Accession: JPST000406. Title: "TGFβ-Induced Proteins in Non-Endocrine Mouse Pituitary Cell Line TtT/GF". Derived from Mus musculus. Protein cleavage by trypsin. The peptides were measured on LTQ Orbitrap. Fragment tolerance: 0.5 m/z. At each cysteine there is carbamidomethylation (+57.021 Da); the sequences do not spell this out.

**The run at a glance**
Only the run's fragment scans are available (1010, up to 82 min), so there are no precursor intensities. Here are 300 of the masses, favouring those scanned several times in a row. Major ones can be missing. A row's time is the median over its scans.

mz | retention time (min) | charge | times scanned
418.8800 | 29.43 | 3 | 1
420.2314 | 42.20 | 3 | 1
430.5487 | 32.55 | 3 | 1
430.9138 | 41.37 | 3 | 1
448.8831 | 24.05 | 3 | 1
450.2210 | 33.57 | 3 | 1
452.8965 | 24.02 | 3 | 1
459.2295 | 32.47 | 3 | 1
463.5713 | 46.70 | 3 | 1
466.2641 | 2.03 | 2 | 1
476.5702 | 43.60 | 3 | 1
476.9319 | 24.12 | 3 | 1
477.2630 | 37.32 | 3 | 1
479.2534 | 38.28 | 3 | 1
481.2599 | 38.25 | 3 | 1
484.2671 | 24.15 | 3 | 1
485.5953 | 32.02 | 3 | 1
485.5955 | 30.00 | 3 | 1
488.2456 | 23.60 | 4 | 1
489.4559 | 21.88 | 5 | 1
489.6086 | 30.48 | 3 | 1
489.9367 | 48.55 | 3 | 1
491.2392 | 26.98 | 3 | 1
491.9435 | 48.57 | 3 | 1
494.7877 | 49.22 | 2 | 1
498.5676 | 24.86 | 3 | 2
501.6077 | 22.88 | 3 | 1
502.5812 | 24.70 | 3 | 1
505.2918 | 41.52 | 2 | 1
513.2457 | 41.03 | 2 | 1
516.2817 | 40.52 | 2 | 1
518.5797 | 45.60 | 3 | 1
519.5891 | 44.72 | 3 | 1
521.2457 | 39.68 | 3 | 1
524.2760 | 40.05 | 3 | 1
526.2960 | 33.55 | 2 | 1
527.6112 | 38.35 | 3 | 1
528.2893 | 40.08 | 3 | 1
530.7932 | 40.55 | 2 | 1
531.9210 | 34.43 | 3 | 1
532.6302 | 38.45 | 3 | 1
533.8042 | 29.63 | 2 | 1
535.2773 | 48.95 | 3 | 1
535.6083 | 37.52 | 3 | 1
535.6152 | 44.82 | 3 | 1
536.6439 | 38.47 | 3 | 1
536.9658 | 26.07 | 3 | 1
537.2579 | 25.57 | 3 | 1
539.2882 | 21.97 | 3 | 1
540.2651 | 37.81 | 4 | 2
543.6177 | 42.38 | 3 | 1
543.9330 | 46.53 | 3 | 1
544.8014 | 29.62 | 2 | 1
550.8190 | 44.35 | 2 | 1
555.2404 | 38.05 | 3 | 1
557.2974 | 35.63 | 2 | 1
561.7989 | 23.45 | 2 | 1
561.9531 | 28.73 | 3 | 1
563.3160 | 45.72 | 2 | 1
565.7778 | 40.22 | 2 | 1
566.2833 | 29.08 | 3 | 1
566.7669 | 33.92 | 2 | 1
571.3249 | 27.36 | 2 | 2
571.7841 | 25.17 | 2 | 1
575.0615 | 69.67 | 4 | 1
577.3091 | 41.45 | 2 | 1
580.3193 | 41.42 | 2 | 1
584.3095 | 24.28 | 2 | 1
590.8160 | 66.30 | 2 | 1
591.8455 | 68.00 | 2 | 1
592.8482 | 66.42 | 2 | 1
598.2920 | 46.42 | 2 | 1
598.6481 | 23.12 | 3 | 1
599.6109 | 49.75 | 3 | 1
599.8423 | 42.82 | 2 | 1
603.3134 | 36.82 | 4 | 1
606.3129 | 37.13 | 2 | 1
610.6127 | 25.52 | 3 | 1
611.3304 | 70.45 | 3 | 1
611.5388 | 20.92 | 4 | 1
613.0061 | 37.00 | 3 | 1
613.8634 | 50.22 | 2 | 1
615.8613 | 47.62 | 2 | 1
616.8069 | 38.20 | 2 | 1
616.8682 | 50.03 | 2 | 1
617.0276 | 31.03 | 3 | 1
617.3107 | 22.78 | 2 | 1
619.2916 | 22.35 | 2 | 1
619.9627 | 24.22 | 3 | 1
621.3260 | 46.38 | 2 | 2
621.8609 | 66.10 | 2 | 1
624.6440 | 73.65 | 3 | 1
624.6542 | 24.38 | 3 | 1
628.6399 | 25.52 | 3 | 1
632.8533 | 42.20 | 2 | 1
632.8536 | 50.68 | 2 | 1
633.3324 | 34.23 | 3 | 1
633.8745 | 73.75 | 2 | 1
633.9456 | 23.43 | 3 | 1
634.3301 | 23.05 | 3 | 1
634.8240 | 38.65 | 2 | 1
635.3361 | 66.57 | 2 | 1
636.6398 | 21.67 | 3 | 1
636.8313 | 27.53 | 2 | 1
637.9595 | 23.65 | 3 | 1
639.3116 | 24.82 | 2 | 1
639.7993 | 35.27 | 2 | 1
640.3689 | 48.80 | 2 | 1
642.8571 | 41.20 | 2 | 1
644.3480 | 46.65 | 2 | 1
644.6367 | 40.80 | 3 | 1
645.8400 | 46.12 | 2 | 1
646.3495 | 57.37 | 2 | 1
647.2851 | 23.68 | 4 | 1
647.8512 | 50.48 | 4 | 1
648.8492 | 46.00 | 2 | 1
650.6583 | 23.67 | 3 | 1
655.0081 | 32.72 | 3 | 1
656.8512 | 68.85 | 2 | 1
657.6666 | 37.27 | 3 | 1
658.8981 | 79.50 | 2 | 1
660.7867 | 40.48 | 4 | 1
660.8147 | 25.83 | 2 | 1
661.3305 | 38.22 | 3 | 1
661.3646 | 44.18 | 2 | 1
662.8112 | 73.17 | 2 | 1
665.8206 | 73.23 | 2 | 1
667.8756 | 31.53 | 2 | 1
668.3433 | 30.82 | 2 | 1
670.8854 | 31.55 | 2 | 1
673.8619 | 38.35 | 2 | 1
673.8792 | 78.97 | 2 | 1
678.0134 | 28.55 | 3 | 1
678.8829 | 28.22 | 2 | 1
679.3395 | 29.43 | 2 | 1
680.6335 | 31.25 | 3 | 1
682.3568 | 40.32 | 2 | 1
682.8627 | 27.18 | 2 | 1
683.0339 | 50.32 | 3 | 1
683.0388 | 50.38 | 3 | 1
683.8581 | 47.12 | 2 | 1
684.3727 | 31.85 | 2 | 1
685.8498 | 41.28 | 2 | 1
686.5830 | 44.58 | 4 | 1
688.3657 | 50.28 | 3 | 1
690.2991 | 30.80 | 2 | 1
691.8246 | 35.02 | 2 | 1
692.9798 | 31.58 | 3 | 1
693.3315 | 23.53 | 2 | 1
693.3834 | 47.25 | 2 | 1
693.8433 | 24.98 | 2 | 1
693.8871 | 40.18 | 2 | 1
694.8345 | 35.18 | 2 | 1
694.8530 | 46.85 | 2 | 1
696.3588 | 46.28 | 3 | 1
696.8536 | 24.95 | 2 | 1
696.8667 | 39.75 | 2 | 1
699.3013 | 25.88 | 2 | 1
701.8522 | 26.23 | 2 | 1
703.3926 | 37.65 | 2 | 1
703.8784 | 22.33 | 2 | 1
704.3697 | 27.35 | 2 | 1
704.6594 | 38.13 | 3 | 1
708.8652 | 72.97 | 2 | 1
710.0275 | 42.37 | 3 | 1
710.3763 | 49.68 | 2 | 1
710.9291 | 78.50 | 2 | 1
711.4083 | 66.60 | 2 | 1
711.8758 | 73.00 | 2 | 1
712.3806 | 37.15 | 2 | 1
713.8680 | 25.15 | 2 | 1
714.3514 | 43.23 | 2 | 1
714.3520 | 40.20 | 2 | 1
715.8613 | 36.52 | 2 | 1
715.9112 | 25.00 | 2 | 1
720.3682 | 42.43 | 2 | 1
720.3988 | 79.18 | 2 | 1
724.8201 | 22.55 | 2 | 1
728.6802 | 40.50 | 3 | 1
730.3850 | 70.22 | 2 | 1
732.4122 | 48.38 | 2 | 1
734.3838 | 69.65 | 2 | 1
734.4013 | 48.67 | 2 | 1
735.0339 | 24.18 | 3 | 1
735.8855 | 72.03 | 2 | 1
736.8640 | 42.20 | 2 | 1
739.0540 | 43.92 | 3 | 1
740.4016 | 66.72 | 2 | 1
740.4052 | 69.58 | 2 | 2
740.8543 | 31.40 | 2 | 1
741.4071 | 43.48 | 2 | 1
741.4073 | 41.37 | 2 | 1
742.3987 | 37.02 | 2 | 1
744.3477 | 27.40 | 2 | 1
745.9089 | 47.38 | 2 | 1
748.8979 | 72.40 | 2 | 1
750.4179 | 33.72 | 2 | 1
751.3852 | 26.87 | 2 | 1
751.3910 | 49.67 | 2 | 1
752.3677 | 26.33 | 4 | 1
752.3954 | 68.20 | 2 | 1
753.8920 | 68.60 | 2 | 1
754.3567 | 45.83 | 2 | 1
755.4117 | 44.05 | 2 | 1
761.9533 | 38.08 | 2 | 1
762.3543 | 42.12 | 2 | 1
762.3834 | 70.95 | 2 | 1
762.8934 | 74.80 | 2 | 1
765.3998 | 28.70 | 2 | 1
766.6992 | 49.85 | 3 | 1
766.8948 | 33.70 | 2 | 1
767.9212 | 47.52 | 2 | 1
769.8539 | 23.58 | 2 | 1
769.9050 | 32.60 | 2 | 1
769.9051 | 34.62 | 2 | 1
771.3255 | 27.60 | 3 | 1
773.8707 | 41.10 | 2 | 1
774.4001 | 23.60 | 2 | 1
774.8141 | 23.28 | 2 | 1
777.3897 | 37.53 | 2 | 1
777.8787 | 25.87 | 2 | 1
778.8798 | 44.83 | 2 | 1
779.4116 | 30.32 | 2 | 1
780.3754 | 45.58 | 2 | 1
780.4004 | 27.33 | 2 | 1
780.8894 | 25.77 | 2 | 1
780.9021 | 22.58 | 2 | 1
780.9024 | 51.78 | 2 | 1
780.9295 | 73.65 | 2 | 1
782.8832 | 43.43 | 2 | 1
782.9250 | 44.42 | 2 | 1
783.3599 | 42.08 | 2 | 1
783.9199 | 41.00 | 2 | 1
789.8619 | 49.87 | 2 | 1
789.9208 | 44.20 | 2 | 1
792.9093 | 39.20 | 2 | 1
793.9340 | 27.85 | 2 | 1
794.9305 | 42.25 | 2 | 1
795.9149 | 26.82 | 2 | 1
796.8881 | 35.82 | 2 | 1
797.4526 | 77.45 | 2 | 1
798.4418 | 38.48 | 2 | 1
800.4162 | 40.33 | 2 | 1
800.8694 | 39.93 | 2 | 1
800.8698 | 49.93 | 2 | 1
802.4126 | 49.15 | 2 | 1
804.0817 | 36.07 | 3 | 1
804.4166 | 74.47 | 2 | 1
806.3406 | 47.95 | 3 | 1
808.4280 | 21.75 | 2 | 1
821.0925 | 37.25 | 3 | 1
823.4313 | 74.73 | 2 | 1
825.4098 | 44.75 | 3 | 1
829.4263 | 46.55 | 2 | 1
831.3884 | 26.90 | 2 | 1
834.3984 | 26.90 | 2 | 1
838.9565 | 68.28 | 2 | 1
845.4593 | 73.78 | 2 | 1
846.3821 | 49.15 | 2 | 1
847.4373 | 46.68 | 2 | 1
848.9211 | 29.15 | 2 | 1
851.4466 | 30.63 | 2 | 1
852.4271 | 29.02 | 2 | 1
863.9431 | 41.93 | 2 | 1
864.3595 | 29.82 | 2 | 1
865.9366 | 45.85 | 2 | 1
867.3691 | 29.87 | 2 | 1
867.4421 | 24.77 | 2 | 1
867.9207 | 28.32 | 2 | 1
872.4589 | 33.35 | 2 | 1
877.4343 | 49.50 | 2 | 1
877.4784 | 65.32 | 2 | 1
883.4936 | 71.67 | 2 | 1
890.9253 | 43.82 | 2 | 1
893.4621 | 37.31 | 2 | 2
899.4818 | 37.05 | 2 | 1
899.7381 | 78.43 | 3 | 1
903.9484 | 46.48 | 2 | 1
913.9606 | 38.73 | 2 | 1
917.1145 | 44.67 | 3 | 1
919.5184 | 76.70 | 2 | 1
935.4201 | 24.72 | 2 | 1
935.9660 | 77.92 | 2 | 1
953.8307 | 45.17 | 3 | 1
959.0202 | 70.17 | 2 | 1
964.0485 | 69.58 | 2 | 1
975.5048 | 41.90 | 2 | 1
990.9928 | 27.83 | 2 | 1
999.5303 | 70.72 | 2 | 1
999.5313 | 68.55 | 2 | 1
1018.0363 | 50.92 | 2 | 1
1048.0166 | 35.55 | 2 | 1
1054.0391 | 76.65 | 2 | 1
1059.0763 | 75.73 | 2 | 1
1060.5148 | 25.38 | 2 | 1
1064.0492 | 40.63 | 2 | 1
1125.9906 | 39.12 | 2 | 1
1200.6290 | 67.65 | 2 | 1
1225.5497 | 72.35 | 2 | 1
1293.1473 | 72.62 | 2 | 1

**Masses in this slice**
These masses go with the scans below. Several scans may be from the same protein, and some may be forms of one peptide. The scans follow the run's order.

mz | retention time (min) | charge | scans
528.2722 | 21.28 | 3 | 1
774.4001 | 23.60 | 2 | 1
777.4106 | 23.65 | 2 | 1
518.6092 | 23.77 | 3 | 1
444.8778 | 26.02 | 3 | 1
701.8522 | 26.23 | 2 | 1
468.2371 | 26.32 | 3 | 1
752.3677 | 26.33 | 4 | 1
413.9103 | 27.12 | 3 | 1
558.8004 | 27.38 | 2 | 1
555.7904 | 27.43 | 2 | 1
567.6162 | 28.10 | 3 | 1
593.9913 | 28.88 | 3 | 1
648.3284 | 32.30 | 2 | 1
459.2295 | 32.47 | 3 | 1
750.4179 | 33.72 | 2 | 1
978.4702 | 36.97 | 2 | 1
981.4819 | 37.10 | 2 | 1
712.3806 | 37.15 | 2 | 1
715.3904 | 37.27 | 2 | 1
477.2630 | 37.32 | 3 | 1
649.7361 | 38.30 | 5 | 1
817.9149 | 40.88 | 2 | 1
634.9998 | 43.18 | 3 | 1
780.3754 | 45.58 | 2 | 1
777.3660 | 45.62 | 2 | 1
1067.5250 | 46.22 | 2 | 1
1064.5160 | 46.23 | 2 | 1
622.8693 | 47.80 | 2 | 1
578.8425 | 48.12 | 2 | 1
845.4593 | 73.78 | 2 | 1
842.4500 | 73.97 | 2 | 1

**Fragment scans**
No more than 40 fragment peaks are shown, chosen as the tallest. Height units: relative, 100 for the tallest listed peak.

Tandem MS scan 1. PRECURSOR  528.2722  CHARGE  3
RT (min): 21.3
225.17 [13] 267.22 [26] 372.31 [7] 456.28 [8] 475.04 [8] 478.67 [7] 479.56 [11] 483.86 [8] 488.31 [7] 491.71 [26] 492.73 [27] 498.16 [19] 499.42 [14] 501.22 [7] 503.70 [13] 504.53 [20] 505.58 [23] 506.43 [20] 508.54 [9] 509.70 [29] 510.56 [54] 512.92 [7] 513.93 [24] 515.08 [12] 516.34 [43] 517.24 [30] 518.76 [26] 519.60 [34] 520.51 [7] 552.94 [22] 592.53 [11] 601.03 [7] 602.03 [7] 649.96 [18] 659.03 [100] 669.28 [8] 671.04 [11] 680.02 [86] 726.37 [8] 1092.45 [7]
Candidate sequences:
1. SHFEANNGK[+6.0201]LPDNK[+6.0201], 99%
Protein: Leucine--tRNA ligase, cytoplasmic (Lars1, Q8BMJ2)
Assignments:
225.17 → b2
267.22 → y2
372.31 → b3
479.56 → y4
499.42 → y13+++
501.22 → b4
552.94 → b10++
592.53 → y5
649.96 → b12-H2O++
659.03 → b12++
669.28 → b6-NH3
671.04 → y12-H2O++
680.02 → y12++
726.37 → y6

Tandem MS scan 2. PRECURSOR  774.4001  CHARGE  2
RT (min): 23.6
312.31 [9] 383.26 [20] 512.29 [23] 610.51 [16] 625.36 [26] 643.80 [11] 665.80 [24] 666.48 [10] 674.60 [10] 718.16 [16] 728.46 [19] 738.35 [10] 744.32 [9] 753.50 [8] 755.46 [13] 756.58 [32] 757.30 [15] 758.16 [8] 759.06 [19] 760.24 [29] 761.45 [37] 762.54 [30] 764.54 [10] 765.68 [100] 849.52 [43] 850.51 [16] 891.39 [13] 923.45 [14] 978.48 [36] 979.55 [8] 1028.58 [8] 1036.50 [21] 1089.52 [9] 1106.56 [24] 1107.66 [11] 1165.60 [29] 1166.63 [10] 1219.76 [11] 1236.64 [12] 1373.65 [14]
Candidate sequences:
1. LSQLQESHLEAHR, 99%
Protein: Epidermal growth factor receptor substrate 15-like 1 (Eps15l1, Q60902)
Assignments:
312.31 → y2 or b3-NH3
383.26 → y3
512.29 → y4
610.51 → y10++
625.36 → y5
674.60 → y11++
718.16 → y12++
765.68 → precursor-H2O++
849.52 → y7
850.51 → y7 isotope
923.45 → b8
978.48 → y8
979.55 → y8 isotope
1036.50 → b9
1089.52 → y9-NH3
1106.56 → y9
1107.66 → y9 isotope
1165.60 → b10
1166.63 → b10 isotope
1236.64 → b11
1373.65 → b12

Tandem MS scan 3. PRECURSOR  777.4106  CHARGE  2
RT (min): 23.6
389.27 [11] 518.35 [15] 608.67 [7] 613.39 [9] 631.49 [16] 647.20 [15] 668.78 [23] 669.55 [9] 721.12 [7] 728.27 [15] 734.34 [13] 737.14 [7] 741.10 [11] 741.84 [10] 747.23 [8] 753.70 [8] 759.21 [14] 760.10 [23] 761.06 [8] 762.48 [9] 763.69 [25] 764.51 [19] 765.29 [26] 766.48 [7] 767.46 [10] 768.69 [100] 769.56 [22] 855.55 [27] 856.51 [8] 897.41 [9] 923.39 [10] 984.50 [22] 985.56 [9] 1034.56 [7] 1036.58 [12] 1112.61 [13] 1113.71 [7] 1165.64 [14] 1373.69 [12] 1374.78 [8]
Against scan 2, this peptide measures about 6.02 Da heavier. Shared peaks include that scan's b8, b9, b10 and b12. Shifted by that mass: that scan's y3 to 389.27, y4 to 518.35, y5 to 631.49, y7 to 855.55, y8 to 984.50.
Candidate sequences:
1. LSQLQESHLEAHR[+6.0201], 99%
Protein: Epidermal growth factor receptor substrate 15-like 1 (Eps15l1, Q60902)
Assignments:
389.27 → y3
518.35 → y4
613.39 → y5-H2O or y10++
631.49 → y5
721.12 → y12++
768.69 → precursor-H2O++
855.55 → y7
856.51 → y7 isotope
923.39 → b8
984.50 → y8
985.56 → y8 isotope
1036.58 → b9
1112.61 → y9
1113.71 → y9 isotope
1165.64 → b10
1373.69 → b12
1374.78 → b12 isotope

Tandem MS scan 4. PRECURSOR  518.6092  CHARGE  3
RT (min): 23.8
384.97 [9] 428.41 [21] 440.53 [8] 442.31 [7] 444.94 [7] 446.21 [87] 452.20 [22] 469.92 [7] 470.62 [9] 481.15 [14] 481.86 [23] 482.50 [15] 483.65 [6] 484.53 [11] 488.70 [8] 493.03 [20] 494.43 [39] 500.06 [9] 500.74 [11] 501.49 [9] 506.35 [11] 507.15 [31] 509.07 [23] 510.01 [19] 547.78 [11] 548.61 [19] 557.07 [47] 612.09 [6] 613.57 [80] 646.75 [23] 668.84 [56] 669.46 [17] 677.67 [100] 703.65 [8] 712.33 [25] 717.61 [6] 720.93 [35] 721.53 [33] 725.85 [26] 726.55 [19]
Relative to scan 2, the neutral mass is about 6.02 Da heavier. Shifted by that mass, divided by the ion's charge: scan 2's y10++ to 613.57, y11++ to 677.67, y12++ to 720.93.
Candidate sequences:
1. LSQLQESHLEAHR[+6.0201], 99%
Protein: Epidermal growth factor receptor substrate 15-like 1 (Eps15l1, Q60902)
Assignments:
384.97 → y6++ or b7-H2O++
428.41 → y7++
442.31 → b4
493.03 → y8++
557.07 → y9++
613.57 → y10++
677.67 → y11++
720.93 → y12++

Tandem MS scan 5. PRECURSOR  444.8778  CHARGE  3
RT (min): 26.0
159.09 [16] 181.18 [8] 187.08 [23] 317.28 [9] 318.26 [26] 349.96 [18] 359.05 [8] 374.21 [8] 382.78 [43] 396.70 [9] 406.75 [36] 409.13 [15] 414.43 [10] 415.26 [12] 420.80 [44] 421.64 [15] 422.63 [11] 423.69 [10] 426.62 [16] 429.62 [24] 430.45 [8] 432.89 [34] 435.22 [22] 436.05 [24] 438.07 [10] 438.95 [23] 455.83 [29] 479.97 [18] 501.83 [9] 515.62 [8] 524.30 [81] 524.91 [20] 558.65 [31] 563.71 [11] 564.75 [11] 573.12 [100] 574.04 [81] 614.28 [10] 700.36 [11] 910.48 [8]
Candidate sequences:
1. DAVHYGGWEHR[+6.0201], 99%
Protein: Neutral alpha-glucosidase AB (Ganab, Q8BHN3)
Assignments:
159.09 → immonium W
181.18 → y1
187.08 → b2
317.28 → y4++
318.26 → y2
374.21 → y6++
406.75 → y10+++
438.95 → precursor-H2O+++
455.83 → y7++
524.30 → y8++
700.36 → b7
910.48 → y7

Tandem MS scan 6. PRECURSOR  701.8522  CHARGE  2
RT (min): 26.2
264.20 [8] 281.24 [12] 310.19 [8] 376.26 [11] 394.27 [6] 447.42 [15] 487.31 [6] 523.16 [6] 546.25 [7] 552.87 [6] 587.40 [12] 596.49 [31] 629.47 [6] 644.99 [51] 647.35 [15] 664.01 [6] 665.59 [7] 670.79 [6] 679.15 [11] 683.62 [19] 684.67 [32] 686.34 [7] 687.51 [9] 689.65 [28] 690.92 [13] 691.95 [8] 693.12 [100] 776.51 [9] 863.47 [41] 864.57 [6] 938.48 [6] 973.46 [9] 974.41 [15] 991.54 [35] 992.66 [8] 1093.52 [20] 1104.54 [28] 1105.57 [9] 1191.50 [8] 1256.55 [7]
Candidate sequences:
1. NPSLQSETVHYK, 99%
Protein: E3 ubiquitin-protein ligase MGRN1 (Mgrn1, Q9D074)
Assignments:
281.24 → b3-H2O
310.19 → y2
394.27 → b4-H2O
447.42 → y3
487.31 → y8-H2O++
523.16 → b5-NH3
546.25 → y4
552.87 → y9++
587.40 → y10-H2O++
596.49 → y10++
629.47 → y5-H2O
644.99 → y11++
647.35 → y5
693.12 → precursor-H2O++
776.51 → y6
863.47 → y7
864.57 → y7 isotope
938.48 → b9-H2O
973.46 → y8-H2O
974.41 → y8-NH3
991.54 → y8
992.66 → y8 isotope
1093.52 → b10
1104.54 → y9
1105.57 → y9 isotope
1191.50 → y10
1256.55 → b11

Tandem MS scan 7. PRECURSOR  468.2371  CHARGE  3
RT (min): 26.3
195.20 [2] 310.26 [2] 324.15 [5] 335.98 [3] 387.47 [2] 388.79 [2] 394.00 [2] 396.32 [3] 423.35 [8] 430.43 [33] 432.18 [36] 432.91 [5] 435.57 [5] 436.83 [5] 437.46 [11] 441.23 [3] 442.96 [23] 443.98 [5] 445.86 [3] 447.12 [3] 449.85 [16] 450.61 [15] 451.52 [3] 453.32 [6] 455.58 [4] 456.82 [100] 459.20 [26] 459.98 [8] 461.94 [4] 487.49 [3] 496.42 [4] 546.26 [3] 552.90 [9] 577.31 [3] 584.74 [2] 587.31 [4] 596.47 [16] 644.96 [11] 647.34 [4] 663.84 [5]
The same neutral mass as scan 6, in a different charge state and at about the same time. The peaks in common include that scan's y2, y3, y4, y5, y9++, y10++ and y11++.
Candidate sequences:
1. NPSLQSETVHYK, 99%
Protein: E3 ubiquitin-protein ligase MGRN1 (Mgrn1, Q9D074)
Assignments:
310.26 → y2
388.79 → y6++
423.35 → y7-H2O++
430.43 → y11+++
432.18 → y7++
447.12 → y3
496.42 → y8++
546.26 → y4
552.90 → y9++
596.47 → y10++
644.96 → y11++
647.34 → y5

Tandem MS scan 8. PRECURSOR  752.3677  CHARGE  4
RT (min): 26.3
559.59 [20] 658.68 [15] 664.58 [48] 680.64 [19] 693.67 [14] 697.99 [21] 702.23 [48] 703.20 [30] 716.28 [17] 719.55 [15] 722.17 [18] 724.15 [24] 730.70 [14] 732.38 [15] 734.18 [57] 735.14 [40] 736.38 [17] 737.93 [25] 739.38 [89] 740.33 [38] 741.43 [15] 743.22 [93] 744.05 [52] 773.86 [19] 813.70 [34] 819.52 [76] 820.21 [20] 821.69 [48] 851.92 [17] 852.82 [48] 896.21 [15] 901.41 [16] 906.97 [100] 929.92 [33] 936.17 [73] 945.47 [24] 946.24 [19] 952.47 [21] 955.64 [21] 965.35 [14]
Candidate sequences:
1. NSSYVHGGVDASGK[+6.0201]PQEAVYGQNDIHHK[+6.0201], 80%
Protein: Ras GTPase-activating protein-binding protein 2 (G3bp2, P97379), if the peptide is right
Assignments:
664.58 → y18+++
819.52 → y23+++
821.69 → y14++
852.82 → y24+++
896.21 → b18++
901.41 → b9
945.47 → b19++

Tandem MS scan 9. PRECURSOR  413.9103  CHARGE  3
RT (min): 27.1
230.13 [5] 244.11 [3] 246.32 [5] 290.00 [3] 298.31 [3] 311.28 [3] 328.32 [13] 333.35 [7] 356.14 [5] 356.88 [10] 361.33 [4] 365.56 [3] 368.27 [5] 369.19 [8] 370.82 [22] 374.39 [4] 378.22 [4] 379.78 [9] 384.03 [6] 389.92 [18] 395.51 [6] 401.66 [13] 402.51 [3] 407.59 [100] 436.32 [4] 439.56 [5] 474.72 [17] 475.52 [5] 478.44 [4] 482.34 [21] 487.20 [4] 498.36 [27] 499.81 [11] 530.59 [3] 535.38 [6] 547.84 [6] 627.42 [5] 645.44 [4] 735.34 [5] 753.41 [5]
Candidate sequences:
1. HHVLGTIITDK[+6.0201], 99%
Protein: BOS complex subunit NOMO1 (Nomo1, Q6GQT9)
Assignments:
298.31 → y5++
356.14 → b3-H2O
369.19 → y3
370.82 → b7-H2O++
374.39 → b3
379.78 → b7++
407.59 → precursor-H2O+++
436.32 → b8++
482.34 → y4
487.20 → b4
645.44 → b6
753.41 → y7

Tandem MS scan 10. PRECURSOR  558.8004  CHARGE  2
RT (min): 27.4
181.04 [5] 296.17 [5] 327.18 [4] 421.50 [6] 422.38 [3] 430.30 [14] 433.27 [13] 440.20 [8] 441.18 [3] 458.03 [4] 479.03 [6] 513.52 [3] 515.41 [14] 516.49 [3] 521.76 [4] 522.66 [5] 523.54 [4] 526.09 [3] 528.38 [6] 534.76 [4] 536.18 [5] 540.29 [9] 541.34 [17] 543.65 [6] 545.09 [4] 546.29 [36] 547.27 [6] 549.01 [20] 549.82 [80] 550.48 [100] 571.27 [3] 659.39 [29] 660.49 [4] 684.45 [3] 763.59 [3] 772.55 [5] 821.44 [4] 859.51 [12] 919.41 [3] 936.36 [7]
Candidate sequences:
1. CPSIILHDR[+6.0201], 99%
Protein: Prenylcysteine oxidase 1 (Pcyox1, Q9CQF9)
Assignments:
181.04 → y1
296.17 → y2
327.18 → b3-H2O
430.30 → y7++
433.27 → y3
440.20 → b4-H2O
528.38 → y4-H2O
546.29 → y4
547.27 → y4 isotope
549.82 → precursor-H2O++
571.27 → b5
659.39 → y5
660.49 → y5 isotope
684.45 → b6
772.55 → y6
821.44 → b7
859.51 → y7
936.36 → b8

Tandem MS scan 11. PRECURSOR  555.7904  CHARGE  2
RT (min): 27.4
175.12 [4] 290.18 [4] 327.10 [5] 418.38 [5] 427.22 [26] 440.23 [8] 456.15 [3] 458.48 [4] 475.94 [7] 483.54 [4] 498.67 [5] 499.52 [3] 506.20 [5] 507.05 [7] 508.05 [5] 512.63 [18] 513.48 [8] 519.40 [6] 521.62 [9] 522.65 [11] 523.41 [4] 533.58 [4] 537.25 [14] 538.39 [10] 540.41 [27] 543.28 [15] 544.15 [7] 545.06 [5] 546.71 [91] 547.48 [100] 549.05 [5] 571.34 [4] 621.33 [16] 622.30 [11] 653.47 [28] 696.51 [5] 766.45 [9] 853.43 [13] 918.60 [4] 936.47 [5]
Relative to scan 10, this peptide measures about 6.02 Da lighter. Recurring here: scan 10's b5 and b8. Moved by the same mass: that scan's y1 to 175.12, y2 to 290.18, y3 to 427.22, y4 to 540.41, y5 to 653.47.
Candidate sequences:
1. CPSIILHDR, 99%
Protein: Prenylcysteine oxidase 1 (Pcyox1, Q9CQF9)
Assignments:
175.12 → y1
290.18 → y2
327.10 → b3-H2O
427.22 → y3
440.23 → b4-H2O
475.94 → y8++
540.41 → y4
543.28 → a5
546.71 → precursor-H2O++
571.34 → b5
653.47 → y5
766.45 → y6
853.43 → y7
918.60 → b8-H2O
936.47 → b8

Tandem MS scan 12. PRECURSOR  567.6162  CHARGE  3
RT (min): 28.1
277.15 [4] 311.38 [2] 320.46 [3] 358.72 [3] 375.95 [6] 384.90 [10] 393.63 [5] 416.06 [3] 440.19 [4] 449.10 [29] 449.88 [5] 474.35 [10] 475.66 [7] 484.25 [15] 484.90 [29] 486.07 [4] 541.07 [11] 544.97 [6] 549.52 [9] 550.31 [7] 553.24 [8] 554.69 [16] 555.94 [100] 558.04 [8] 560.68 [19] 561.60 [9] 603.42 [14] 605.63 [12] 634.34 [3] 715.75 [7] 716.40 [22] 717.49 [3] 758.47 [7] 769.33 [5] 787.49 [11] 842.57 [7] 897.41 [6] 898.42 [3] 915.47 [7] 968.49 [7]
Candidate sequences:
1. QGTFHSQQALEYGTK[+6.0201], 99%
Protein: Succinate--CoA ligase [ADP/GDP-forming] subunit alpha, mitochondrial (Suclg1, Q9WUM5)
Assignments:
311.38 → y3
358.72 → y6++
384.90 → b7-H2O++
474.35 → y4
484.25 → b9-H2O++
541.07 → b10-H2O++
553.24 → b5-H2O
603.42 → y5
605.63 → b11-H2O++
634.34 → y11++
716.40 → y6
717.49 → y6 isotope
758.47 → y13++
787.49 → y7
915.47 → y8
968.49 → b9-NH3

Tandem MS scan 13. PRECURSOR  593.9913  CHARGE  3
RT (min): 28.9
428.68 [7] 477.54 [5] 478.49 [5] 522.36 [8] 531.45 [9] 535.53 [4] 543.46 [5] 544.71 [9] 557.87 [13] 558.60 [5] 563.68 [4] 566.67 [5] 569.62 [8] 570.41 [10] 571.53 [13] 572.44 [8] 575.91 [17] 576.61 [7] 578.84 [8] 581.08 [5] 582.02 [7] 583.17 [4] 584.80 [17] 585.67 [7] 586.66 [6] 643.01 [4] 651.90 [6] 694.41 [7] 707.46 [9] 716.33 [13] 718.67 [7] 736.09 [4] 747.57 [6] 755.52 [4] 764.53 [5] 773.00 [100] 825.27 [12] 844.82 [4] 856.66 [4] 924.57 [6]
Candidate sequences:
1. TK[+6.0201]LEQLHVMQEQQR[+6.0201], 99%
Protein: SCY1-like protein 2 (Scyl2, Q8CFE4)
Assignments:
522.36 → y8-H2O++
531.45 → y8++
578.84 → y9-H2O++
651.90 → y10++
694.41 → y5
707.46 → y11-H2O++
716.33 → y11++
773.00 → y12++
825.27 → y6
856.66 → b7
924.57 → y7

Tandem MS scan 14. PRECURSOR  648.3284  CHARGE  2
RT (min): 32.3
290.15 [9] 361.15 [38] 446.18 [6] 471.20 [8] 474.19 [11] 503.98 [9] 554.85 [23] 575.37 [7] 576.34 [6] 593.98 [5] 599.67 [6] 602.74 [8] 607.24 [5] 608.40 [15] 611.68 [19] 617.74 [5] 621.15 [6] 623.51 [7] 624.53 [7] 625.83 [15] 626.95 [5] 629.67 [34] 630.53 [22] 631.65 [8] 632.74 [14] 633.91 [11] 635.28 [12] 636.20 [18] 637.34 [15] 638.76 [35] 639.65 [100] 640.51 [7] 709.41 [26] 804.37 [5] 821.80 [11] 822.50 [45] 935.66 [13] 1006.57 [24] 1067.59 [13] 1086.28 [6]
Candidate sequences:
1. CEAIITHFNGK[+6.0201], 99%
Protein: RNA-binding motif, single-stranded-interacting protein 2 (Rbms2, Q8VC70)
Assignments:
290.15 → b2
361.15 → b3
446.18 → a4
471.20 → y4
474.19 → b4
503.98 → y9++
608.40 → y5
639.65 → precursor-H2O++
709.41 → y6
804.37 → y7-H2O
822.50 → y7
935.66 → y8
1006.57 → y9

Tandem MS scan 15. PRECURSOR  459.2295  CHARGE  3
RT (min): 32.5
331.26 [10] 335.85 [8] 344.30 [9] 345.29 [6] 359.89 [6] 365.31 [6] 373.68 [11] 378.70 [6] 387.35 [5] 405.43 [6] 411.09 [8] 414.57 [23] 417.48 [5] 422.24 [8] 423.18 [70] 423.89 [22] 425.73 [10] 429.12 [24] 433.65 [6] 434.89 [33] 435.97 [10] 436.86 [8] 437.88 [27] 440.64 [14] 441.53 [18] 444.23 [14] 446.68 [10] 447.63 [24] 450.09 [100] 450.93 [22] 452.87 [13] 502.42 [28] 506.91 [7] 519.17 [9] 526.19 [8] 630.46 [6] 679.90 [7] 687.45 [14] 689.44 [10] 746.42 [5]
Candidate sequences:
1. QHLFYGQYEGK[+6.0201], 95%
Protein: Importin-9 (Ipo9, Q91YE6)
Assignments:
344.30 → y6++
373.68 → b6++
425.73 → y7++
437.88 → b7++
502.42 → y4
526.19 → b4
630.46 → y5
687.45 → y6
689.44 → b5
746.42 → b6

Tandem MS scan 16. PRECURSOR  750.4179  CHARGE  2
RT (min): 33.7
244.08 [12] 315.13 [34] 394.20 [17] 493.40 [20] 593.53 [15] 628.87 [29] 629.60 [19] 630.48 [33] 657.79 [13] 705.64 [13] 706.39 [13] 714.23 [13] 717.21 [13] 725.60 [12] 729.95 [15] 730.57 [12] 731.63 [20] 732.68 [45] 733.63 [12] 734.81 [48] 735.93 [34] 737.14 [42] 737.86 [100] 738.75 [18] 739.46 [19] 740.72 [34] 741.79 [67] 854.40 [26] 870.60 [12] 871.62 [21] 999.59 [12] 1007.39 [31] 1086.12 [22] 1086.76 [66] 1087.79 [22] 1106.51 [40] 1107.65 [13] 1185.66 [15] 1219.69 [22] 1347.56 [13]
Candidate sequences:
1. NEAVSQQIHVLQK[+6.0201], 99%
Protein: Ectopic P granules protein 5 homolog (Epg5, Q80TA9)
Assignments:
244.08 → b2
315.13 → b3
394.20 → y3
493.40 → y4
593.53 → y10++
628.87 → y11++
630.48 → y5
739.46 → b7-H2O
741.79 → precursor-H2O++
870.60 → b8
871.62 → y7
999.59 → y8
1007.39 → b9
1086.76 → y9
1087.79 → y9 isotope
1106.51 → b10
1107.65 → b10 isotope
1185.66 → y10
1219.69 → b11
1347.56 → b12

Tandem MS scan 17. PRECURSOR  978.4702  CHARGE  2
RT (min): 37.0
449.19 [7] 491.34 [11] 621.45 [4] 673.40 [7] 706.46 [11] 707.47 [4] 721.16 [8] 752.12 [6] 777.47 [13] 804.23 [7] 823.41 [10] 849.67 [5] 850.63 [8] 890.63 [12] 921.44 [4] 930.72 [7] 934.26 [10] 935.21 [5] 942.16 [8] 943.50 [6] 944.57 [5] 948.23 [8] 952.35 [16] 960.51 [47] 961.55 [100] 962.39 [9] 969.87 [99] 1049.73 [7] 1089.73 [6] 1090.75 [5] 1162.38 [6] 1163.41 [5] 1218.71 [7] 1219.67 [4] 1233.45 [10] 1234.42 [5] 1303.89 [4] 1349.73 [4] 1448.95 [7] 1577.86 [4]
Candidate sequences:
1. QHLNNMEAQLASQSTQR, 99%
Protein: Nucleoprotein TPR (Tpr, F6ZDS4)
Assignments:
491.34 → y4
706.46 → y6
707.47 → y6 isotope
777.47 → y7
850.63 → b7-NH3
890.63 → y8
921.44 → b8-NH3
969.87 → precursor-H2O++
1089.73 → y10
1218.71 → y11
1219.67 → y11 isotope
1349.73 → y12
1577.86 → y14

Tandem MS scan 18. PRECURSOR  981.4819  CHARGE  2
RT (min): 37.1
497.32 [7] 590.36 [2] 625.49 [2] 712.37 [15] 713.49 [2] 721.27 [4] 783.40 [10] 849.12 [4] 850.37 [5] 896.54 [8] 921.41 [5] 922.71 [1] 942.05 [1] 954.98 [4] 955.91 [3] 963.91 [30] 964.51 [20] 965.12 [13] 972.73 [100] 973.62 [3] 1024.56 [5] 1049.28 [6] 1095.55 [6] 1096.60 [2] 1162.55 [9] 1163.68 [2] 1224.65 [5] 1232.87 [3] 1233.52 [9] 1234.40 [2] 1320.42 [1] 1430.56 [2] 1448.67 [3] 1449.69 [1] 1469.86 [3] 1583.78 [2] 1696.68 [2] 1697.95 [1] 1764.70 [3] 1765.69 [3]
Against scan 17, this peptide measures about 6.02 Da heavier. Moved by the same mass: scan 17's y4 to 497.32, y6 to 712.37, y7 to 783.40, y8 to 896.54, y10 to 1095.55.
Candidate sequences:
1. QHLNNMEAQLASQSTQR[+6.0201], 99%
Protein: Nucleoprotein TPR (Tpr, F6ZDS4)
Assignments:
497.32 → y4
590.36 → b5-NH3
625.49 → y5
712.37 → y6
713.49 → y6 isotope
721.27 → b6-NH3
783.40 → y7
849.12 → y15++
850.37 → b7-NH3
896.54 → y8
921.41 → b8-NH3
972.73 → precursor-H2O++
1024.56 → y9
1095.55 → y10
1096.60 → y10 isotope
1162.55 → b10-NH3
1163.68 → b10-NH3 isotope
1224.65 → y11
1233.52 → b11-NH3
1234.40 → b11-NH3 isotope
1448.67 → b13-NH3
1449.69 → b13-NH3 isotope
1469.86 → y13
1583.78 → y14
1764.70 → b16-NH3
1765.69 → b16-NH3 isotope

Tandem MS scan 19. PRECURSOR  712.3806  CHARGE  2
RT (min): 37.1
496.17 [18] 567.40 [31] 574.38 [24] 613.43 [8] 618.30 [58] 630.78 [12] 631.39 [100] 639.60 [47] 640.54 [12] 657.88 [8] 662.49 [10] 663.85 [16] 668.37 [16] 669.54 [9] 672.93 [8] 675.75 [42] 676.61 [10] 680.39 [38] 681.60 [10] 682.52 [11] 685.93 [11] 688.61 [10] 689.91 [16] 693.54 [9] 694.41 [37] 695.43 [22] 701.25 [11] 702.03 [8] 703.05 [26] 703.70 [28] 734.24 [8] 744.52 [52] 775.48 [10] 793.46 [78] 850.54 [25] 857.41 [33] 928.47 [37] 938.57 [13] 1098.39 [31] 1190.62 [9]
Candidate sequences:
1. STHGLAILGPENSK, 99%
Protein: Presequence protease, mitochondrial (Pitrm1, Q8K411)
Assignments:
496.17 → b5
567.40 → b6
574.38 → y5
618.30 → y12++
631.39 → y6
639.60 → b13++
662.49 → b7-H2O
680.39 → b7
703.70 → precursor-H2O++
744.52 → y7
775.48 → b8-H2O
793.46 → b8
850.54 → b9
857.41 → y8
928.47 → y9
1098.39 → y11
1190.62 → b12

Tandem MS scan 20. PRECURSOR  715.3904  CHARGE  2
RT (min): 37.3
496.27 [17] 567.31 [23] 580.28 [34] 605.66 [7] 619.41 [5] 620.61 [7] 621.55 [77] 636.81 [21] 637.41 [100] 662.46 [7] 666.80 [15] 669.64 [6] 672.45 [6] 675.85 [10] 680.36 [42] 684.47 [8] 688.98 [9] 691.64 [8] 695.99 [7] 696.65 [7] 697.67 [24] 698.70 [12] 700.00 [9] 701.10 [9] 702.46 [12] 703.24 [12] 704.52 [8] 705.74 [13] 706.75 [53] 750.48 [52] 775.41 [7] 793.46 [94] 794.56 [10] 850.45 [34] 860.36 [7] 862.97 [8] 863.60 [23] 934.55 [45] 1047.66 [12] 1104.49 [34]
Compared with scan 19, this peptide measures about 6.02 Da heavier. Recurring here: scan 19's b5, b6, b7, b8 and b9. Moved by the same mass: that scan's y5 to 580.28, y6 to 637.41, y7 to 750.48, y8 to 863.60, y9 to 934.55.
Candidate sequences:
1. STHGLAILGPENSK[+6.0201], 99%
Protein: Presequence protease, mitochondrial (Pitrm1, Q8K411)
Assignments:
496.27 → b5
567.31 → b6
580.28 → y5
619.41 → y6-H2O
621.55 → y12++
637.41 → y6
662.46 → b7-H2O
680.36 → b7
706.75 → precursor-H2O++
750.48 → y7
775.41 → b8-H2O
793.46 → b8
794.56 → b8 isotope
850.45 → b9
863.60 → y8
934.55 → y9
1047.66 → y10
1104.49 → y11

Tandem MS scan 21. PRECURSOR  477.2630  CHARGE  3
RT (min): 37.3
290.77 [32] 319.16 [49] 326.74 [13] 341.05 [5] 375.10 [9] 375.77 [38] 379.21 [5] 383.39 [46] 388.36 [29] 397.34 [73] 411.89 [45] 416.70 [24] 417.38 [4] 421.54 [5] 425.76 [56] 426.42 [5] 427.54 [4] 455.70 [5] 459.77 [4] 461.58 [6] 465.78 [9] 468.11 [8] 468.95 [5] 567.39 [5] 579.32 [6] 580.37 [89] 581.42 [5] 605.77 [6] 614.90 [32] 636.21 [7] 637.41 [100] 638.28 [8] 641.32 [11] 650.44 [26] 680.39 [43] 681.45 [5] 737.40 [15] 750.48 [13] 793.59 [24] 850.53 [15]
Same neutral mass as scan 20, in a different charge state and at about the same time. The peaks in common include scan 20's b6, b7, b8, b9, y5, y6 and y7.
Candidate sequences:
1. STHGLAILGPENSK[+6.0201], 90%
Protein: Presequence protease, mitochondrial (Pitrm1, Q8K411)
Assignments:
290.77 → y5++
319.16 → y6++
341.05 → b7++
375.77 → y7++
388.36 → b8-H2O++
397.34 → b8++
416.70 → b9-H2O++
425.76 → b9++
468.11 → y9++
567.39 → b6
580.37 → y5
581.42 → y5 isotope
637.41 → y6
638.28 → y6 isotope
680.39 → b7
681.45 → b7 isotope
750.48 → y7
793.59 → b8
850.53 → b9

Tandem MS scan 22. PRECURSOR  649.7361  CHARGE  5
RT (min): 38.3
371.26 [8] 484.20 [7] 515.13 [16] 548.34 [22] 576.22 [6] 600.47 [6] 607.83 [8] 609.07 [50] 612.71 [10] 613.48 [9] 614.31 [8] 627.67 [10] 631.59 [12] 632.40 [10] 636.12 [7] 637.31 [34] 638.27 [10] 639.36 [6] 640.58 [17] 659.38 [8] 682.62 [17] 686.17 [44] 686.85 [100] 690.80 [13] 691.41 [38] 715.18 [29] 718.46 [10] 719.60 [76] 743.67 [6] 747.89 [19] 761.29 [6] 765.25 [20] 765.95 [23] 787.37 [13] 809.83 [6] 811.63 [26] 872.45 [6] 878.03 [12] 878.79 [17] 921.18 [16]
Candidate sequences: not identified

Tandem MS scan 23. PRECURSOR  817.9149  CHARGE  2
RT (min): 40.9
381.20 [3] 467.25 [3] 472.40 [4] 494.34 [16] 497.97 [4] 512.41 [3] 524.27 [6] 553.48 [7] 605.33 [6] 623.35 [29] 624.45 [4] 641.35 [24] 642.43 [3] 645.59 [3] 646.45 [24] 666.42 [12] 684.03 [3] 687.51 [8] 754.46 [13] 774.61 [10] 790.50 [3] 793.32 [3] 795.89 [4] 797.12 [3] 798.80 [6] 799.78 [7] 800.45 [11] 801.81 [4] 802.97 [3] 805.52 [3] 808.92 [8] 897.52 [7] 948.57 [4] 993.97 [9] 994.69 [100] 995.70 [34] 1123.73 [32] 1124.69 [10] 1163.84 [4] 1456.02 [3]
Candidate sequences:
1. GPSGGGVEPPLSQYQR[+6.0201], 90%
Protein: Nuclear pore complex protein Nup88 (Nup88, Q8CEC0)
Assignments:
472.40 → y3
494.34 → b7-H2O
497.97 → y8++
512.41 → b7
553.48 → y9-H2O++
623.35 → b8-H2O
624.45 → b8-H2O isotope
641.35 → b8
642.43 → b8 isotope
687.51 → y5
800.45 → y6
808.92 → precursor-H2O++
897.52 → y7
948.57 → b11
994.69 → y8
995.70 → y8 isotope
1123.73 → y9
1124.69 → y9 isotope
1163.84 → b13

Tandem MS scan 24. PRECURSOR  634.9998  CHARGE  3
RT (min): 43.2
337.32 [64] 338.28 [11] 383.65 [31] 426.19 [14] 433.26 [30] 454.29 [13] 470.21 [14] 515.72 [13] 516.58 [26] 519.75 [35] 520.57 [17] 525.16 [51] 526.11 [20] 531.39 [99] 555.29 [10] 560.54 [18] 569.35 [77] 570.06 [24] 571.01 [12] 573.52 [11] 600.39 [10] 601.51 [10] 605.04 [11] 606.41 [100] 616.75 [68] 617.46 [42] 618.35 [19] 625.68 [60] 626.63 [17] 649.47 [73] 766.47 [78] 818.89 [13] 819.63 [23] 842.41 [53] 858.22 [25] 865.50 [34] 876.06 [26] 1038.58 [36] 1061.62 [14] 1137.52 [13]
Candidate sequences:
1. STFQAHVAPVVCPEQVK[+6.0201], 99%
Protein: Protein IMPACT (Impact, O55091)
Assignments:
383.65 → y6++
433.26 → y7++
470.21 → b9++
519.75 → b10++
531.39 → y9++
560.54 → b11-H2O++
569.35 → b11++
606.41 → y5
616.75 → y11++
649.47 → b12++
766.47 → y6
842.41 → b8
858.22 → y15++
865.50 → y7
876.06 → b16++
1038.58 → b10
1061.62 → y9
1137.52 → b11

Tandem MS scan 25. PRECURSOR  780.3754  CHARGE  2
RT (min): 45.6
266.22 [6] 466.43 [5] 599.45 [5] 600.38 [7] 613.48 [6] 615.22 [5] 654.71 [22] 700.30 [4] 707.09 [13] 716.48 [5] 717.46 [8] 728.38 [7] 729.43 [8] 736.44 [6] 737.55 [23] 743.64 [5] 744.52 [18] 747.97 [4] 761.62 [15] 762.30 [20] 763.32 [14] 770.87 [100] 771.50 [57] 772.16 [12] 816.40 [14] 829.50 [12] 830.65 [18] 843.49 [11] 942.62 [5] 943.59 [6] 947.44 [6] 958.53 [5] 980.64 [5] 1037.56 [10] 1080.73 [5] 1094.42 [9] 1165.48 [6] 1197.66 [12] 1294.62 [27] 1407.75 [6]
Candidate sequences:
1. FSQCGHVMFAEIK[+6.0201], 99%
Protein: Myelin expression factor 2 (Myef2, Q8C854)
Assignments:
266.22 → y2
466.43 → y4
599.45 → y10++
613.48 → y5
700.30 → b6-NH3
707.09 → y12++
717.46 → b6
744.52 → y6
771.50 → precursor-H2O++
816.40 → b7
843.49 → y7
947.44 → b8
980.64 → y8
1037.56 → y9
1094.42 → b9
1165.48 → b10
1197.66 → y10
1294.62 → b11
1407.75 → b12

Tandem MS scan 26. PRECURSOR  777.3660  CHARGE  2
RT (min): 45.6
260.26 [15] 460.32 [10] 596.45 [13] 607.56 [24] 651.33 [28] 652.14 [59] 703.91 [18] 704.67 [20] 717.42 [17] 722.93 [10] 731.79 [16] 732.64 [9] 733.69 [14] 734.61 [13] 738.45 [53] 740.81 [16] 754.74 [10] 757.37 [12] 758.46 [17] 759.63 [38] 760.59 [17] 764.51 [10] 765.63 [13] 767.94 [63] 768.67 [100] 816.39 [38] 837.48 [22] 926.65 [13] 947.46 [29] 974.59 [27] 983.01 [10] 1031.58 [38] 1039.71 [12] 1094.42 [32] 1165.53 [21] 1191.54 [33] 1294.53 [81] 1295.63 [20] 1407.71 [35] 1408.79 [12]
Against scan 25, the neutral mass is about 6.02 Da lighter. The peaks in common include scan 25's b6, b7, b8, b9, b10, b11 and b12. Shifted by that mass: scan 25's y2 to 260.26, y4 to 460.32, y5 to 607.56, y6 to 738.45, y7 to 837.48.
Candidate sequences:
1. FSQCGHVMFAEIK, 99%
Protein: Myelin expression factor 2 (Myef2, Q8C854)
Assignments:
260.26 → y2
460.32 → y4
596.45 → y10++
607.56 → y5
651.33 → y11-H2O++
703.91 → y12++
717.42 → b6
738.45 → y6
768.67 → precursor-H2O++
816.39 → b7
837.48 → y7
947.46 → b8
974.59 → y8
1031.58 → y9
1094.42 → b9
1165.53 → b10
1191.54 → y10
1294.53 → b11
1295.63 → b11 isotope
1407.71 → b12
1408.79 → b12 isotope

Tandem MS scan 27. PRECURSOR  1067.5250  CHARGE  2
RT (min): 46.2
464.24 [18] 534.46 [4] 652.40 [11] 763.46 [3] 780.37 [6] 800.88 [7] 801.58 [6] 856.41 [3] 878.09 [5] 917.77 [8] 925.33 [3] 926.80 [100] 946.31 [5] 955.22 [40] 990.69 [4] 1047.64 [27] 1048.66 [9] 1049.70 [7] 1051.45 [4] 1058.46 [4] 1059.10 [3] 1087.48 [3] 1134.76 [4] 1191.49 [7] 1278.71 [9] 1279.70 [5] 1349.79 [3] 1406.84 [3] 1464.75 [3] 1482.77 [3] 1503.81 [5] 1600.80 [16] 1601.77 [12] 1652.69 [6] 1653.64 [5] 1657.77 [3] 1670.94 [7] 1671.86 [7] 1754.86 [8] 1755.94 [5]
Candidate sequences:
1. GPAGPPGPPGASGSPGLQGMPGER[+6.0201], 99%
Protein: Collagen alpha-1(III) chain (Col3a1, P08121)
Assignments:
464.24 → y4
534.46 → b7
652.40 → y6
763.46 → y7-NH3
780.37 → y7
800.88 → y17++
856.41 → b11
878.09 → y19++
926.80 → y20++
955.22 → y21++
990.69 → y22++
1047.64 → y10
1048.66 → y10 isotope
1087.48 → b14
1134.76 → y11
1191.49 → y12
1278.71 → y13
1279.70 → y13 isotope
1349.79 → y14
1406.84 → y15
1464.75 → b18-H2O
1482.77 → b18
1503.81 → y16
1600.80 → y17
1601.77 → y17 isotope
1652.69 → b20-H2O
1653.64 → b20-H2O isotope
1657.77 → y18
1670.94 → b20
1671.86 → b20 isotope
1754.86 → y19
1755.94 → y19 isotope

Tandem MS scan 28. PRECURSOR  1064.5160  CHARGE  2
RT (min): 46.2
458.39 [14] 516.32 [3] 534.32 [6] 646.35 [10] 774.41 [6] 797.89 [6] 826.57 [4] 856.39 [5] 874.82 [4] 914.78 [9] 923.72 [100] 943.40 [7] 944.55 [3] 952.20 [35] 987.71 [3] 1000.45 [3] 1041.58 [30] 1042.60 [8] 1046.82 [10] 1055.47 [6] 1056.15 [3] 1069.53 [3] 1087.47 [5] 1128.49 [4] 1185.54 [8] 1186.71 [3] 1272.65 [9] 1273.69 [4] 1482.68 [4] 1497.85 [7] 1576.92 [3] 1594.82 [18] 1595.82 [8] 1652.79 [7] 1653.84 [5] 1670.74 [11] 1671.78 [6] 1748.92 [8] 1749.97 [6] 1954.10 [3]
Relative to scan 27, this peptide measures about 6.02 Da lighter. Recurring here: that scan's b7, b11, b14, b18 and b20. Moved by the same mass: scan 27's y4 to 458.39, y6 to 646.35, y7 to 774.41, y10 to 1041.58, y11 to 1128.49.
Candidate sequences:
1. GPAGPPGPPGASGSPGLQGMPGER, 99%
Protein: Collagen alpha-1(III) chain (Col3a1, P08121)
Assignments:
458.39 → y4
516.32 → b7-H2O
534.32 → b7
646.35 → y6
774.41 → y7
797.89 → y17++
826.57 → y18++
856.39 → b11
874.82 → y19++
914.78 → y20-H2O++
923.72 → y20++
944.55 → y9
952.20 → y21++
987.71 → y22++
1000.45 → b13
1041.58 → y10
1042.60 → y10 isotope
1055.47 → precursor-H2O++
1069.53 → b14-H2O
1087.47 → b14
1128.49 → y11
1185.54 → y12
1186.71 → y12 isotope
1272.65 → y13
1273.69 → y13 isotope
1482.68 → b18
1497.85 → y16
1576.92 → y17-H2O
1594.82 → y17
1595.82 → y17 isotope
1652.79 → b20-H2O
1670.74 → b20
1671.78 → b20 isotope
1748.92 → y19
1954.10 → b23

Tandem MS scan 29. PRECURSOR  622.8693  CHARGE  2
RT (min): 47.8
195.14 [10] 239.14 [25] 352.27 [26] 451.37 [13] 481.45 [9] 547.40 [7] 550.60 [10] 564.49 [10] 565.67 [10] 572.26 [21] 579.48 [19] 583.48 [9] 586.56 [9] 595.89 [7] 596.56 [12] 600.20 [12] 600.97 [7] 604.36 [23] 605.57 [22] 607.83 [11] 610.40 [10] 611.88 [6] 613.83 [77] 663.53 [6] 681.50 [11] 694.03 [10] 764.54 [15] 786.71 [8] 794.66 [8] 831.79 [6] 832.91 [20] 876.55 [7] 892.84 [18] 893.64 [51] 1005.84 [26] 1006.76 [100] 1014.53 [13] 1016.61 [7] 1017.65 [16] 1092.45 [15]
Candidate sequences:
1. THIETVINALK[+6.0201], 99%
Protein: AP-2 complex subunit alpha-2 (Ap2a2, P17427)
Assignments:
239.14 → b2
352.27 → b3
451.37 → y4
481.45 → b4 or b9-H2O++
547.40 → y5-NH3
564.49 → y5
613.83 → precursor-H2O++
663.53 → y6
681.50 → b6
764.54 → y7
876.55 → y8-NH3
893.64 → y8
1006.76 → y9

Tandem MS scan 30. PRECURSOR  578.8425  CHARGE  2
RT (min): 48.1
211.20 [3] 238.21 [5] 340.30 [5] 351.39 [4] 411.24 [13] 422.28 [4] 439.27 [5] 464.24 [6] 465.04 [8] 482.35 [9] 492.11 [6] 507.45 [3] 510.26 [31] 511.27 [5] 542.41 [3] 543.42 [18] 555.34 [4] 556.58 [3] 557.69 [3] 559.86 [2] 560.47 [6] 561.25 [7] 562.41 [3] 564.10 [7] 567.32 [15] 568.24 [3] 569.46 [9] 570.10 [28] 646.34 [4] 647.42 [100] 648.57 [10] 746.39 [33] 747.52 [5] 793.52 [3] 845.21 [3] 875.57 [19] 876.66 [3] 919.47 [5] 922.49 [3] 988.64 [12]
Candidate sequences:
1. APLEVPQALGR[+6.0201], 99%
Protein: Chondroitin sulfate proteoglycan 4 (Cspg4, Q8VHY0)
Assignments:
238.21 → y2
351.39 → y3
411.24 → b4
422.28 → y4
482.35 → a5
510.26 → b5
511.27 → b5 isotope
543.42 → y10++
570.10 → precursor-H2O++
647.42 → y6
648.57 → y6 isotope
746.39 → y7
747.52 → y7 isotope
875.57 → y8
876.66 → y8 isotope
919.47 → b9
988.64 → y9

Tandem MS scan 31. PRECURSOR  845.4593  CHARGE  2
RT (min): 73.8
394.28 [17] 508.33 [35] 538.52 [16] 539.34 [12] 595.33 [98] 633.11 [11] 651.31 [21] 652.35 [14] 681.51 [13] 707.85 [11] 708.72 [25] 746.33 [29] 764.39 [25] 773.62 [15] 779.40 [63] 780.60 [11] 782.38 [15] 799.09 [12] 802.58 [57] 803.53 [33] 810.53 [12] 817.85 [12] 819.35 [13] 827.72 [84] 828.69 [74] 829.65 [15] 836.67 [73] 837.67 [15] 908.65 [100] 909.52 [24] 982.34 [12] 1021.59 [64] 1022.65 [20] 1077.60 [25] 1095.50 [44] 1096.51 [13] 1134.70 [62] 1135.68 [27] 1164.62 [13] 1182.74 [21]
Candidate sequences:
1. GPGGSSLLIEALSNSGPK[+6.0201], 90%
Protein: Translational activator of cytochrome c oxidase 1 (Taco1, Q8K0Z7)
Assignments:
394.28 → y4
508.33 → y5
595.33 → y6
651.31 → b8-H2O
764.39 → b9-H2O
779.40 → y8
782.38 → b9
836.67 → precursor-H2O++
908.65 → y9
909.52 → y9 isotope
1021.59 → y10
1022.65 → y10 isotope
1077.60 → b12-H2O
1095.50 → b12
1096.51 → b12 isotope
1134.70 → y11
1135.68 → y11 isotope
1164.62 → b13-H2O
1182.74 → b13

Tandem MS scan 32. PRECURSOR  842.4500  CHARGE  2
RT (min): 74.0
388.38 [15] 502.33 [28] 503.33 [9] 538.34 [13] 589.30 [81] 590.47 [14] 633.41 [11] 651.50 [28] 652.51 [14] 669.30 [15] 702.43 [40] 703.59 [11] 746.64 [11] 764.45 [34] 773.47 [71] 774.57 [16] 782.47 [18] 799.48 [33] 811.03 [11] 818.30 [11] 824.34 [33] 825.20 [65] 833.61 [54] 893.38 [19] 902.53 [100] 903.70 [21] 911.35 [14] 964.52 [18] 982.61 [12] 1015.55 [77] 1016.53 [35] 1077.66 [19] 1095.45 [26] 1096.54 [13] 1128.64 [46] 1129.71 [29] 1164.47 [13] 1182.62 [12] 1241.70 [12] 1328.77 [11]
Relative to scan 31, this peptide measures about 6.02 Da lighter. The peaks in common include scan 31's b9 and b13. Moved by the same mass: that scan's y4 to 388.38, y5 to 502.33, y6 to 589.30, y8 to 773.47, y9 to 902.53.
Candidate sequences:
1. GPGGSSLLIEALSNSGPK, 99%
Protein: Translational activator of cytochrome c oxidase 1 (Taco1, Q8K0Z7)
Assignments:
388.38 → y4
502.33 → y5
503.33 → y5 isotope
538.34 → b7-H2O
589.30 → y6
590.47 → y6 isotope
651.50 → b8-H2O
652.51 → b8-H2O isotope
669.30 → b8
702.43 → y7
703.59 → y7 isotope
764.45 → b9-H2O
773.47 → y8
774.57 → y8 isotope
782.47 → b9
833.61 → precursor-H2O++
902.53 → y9
903.70 → y9 isotope
964.52 → b11-H2O
982.61 → b11
1015.55 → y10
1016.53 → y10 isotope
1077.66 → b12-H2O
1128.64 → y11
1129.71 → y11 isotope
1182.62 → b13
1241.70 → y12
1328.77 → y13

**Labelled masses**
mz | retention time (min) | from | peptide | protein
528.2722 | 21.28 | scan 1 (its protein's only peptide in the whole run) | SHFEANNGK[+6.0201]LPDNK[+6.0201] | Lars1 (rests on one peptide)
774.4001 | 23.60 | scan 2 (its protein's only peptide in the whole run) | LSQLQESHLEAHR | Eps15l1 (rests on one peptide)
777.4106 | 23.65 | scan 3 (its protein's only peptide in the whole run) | LSQLQESHLEAHR[+6.0201] | Eps15l1 (rests on one peptide)
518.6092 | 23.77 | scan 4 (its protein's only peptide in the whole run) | LSQLQESHLEAHR[+6.0201] | Eps15l1 (rests on one peptide)
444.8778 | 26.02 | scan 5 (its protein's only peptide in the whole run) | DAVHYGGWEHR[+6.0201] | Ganab (rests on one peptide)
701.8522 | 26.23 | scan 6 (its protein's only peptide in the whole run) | NPSLQSETVHYK | Mgrn1 (rests on one peptide)
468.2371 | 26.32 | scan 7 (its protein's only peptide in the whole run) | NPSLQSETVHYK | Mgrn1 (rests on one peptide)
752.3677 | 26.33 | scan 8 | NSSYVHGGVDASGK[+6.0201]PQEAVYGQNDIHHK[+6.0201] (uncertain) | G3bp2, if the peptide is right
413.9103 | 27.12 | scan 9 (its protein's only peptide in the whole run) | HHVLGTIITDK[+6.0201] | Nomo1 (rests on one peptide)
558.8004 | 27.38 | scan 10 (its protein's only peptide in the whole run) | CPSIILHDR[+6.0201] | Pcyox1 (rests on one peptide)
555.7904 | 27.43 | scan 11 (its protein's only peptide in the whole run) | CPSIILHDR | Pcyox1 (rests on one peptide)
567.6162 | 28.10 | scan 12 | QGTFHSQQALEYGTK[+6.0201] | Suclg1
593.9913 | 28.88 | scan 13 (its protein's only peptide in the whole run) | TK[+6.0201]LEQLHVMQEQQR[+6.0201] | Scyl2 (rests on one peptide)
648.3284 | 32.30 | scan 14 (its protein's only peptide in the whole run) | CEAIITHFNGK[+6.0201] | Rbms2 (rests on one peptide)
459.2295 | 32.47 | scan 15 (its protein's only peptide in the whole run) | QHLFYGQYEGK[+6.0201] | Ipo9 (rests on one peptide)
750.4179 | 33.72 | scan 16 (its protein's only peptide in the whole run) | NEAVSQQIHVLQK[+6.0201] | Epg5 (rests on one peptide)
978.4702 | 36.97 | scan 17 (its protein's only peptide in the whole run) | QHLNNMEAQLASQSTQR | Tpr (rests on one peptide)
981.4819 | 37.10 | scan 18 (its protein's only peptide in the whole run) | QHLNNMEAQLASQSTQR[+6.0201] | Tpr (rests on one peptide)
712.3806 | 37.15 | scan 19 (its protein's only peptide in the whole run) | STHGLAILGPENSK | Pitrm1 (rests on one peptide)
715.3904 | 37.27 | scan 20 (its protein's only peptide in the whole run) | STHGLAILGPENSK[+6.0201] | Pitrm1 (rests on one peptide)
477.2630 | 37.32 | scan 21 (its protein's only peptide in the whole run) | STHGLAILGPENSK[+6.0201] | Pitrm1 (rests on one peptide)
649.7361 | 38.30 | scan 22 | no label | -
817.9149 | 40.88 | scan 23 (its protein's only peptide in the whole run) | GPSGGGVEPPLSQYQR[+6.0201] | Nup88 (rests on one peptide)
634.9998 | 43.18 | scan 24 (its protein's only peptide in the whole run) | STFQAHVAPVVCPEQVK[+6.0201] | Impact (rests on one peptide)
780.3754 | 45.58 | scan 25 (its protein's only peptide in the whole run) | FSQCGHVMFAEIK[+6.0201] | Myef2 (rests on one peptide)
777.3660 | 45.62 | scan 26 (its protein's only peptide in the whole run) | FSQCGHVMFAEIK | Myef2 (rests on one peptide)
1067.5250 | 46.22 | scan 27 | GPAGPPGPPGASGSPGLQGMPGER[+6.0201] | Col3a1
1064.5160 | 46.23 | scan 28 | GPAGPPGPPGASGSPGLQGMPGER | Col3a1
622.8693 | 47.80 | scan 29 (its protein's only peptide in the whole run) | THIETVINALK[+6.0201] | Ap2a2 (rests on one peptide)
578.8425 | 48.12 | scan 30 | APLEVPQALGR[+6.0201] | Cspg4
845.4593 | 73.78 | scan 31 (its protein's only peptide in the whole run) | GPGGSSLLIEALSNSGPK[+6.0201] | Taco1 (rests on one peptide)
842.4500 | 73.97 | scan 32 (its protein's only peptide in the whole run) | GPGGSSLLIEALSNSGPK | Taco1 (rests on one peptide)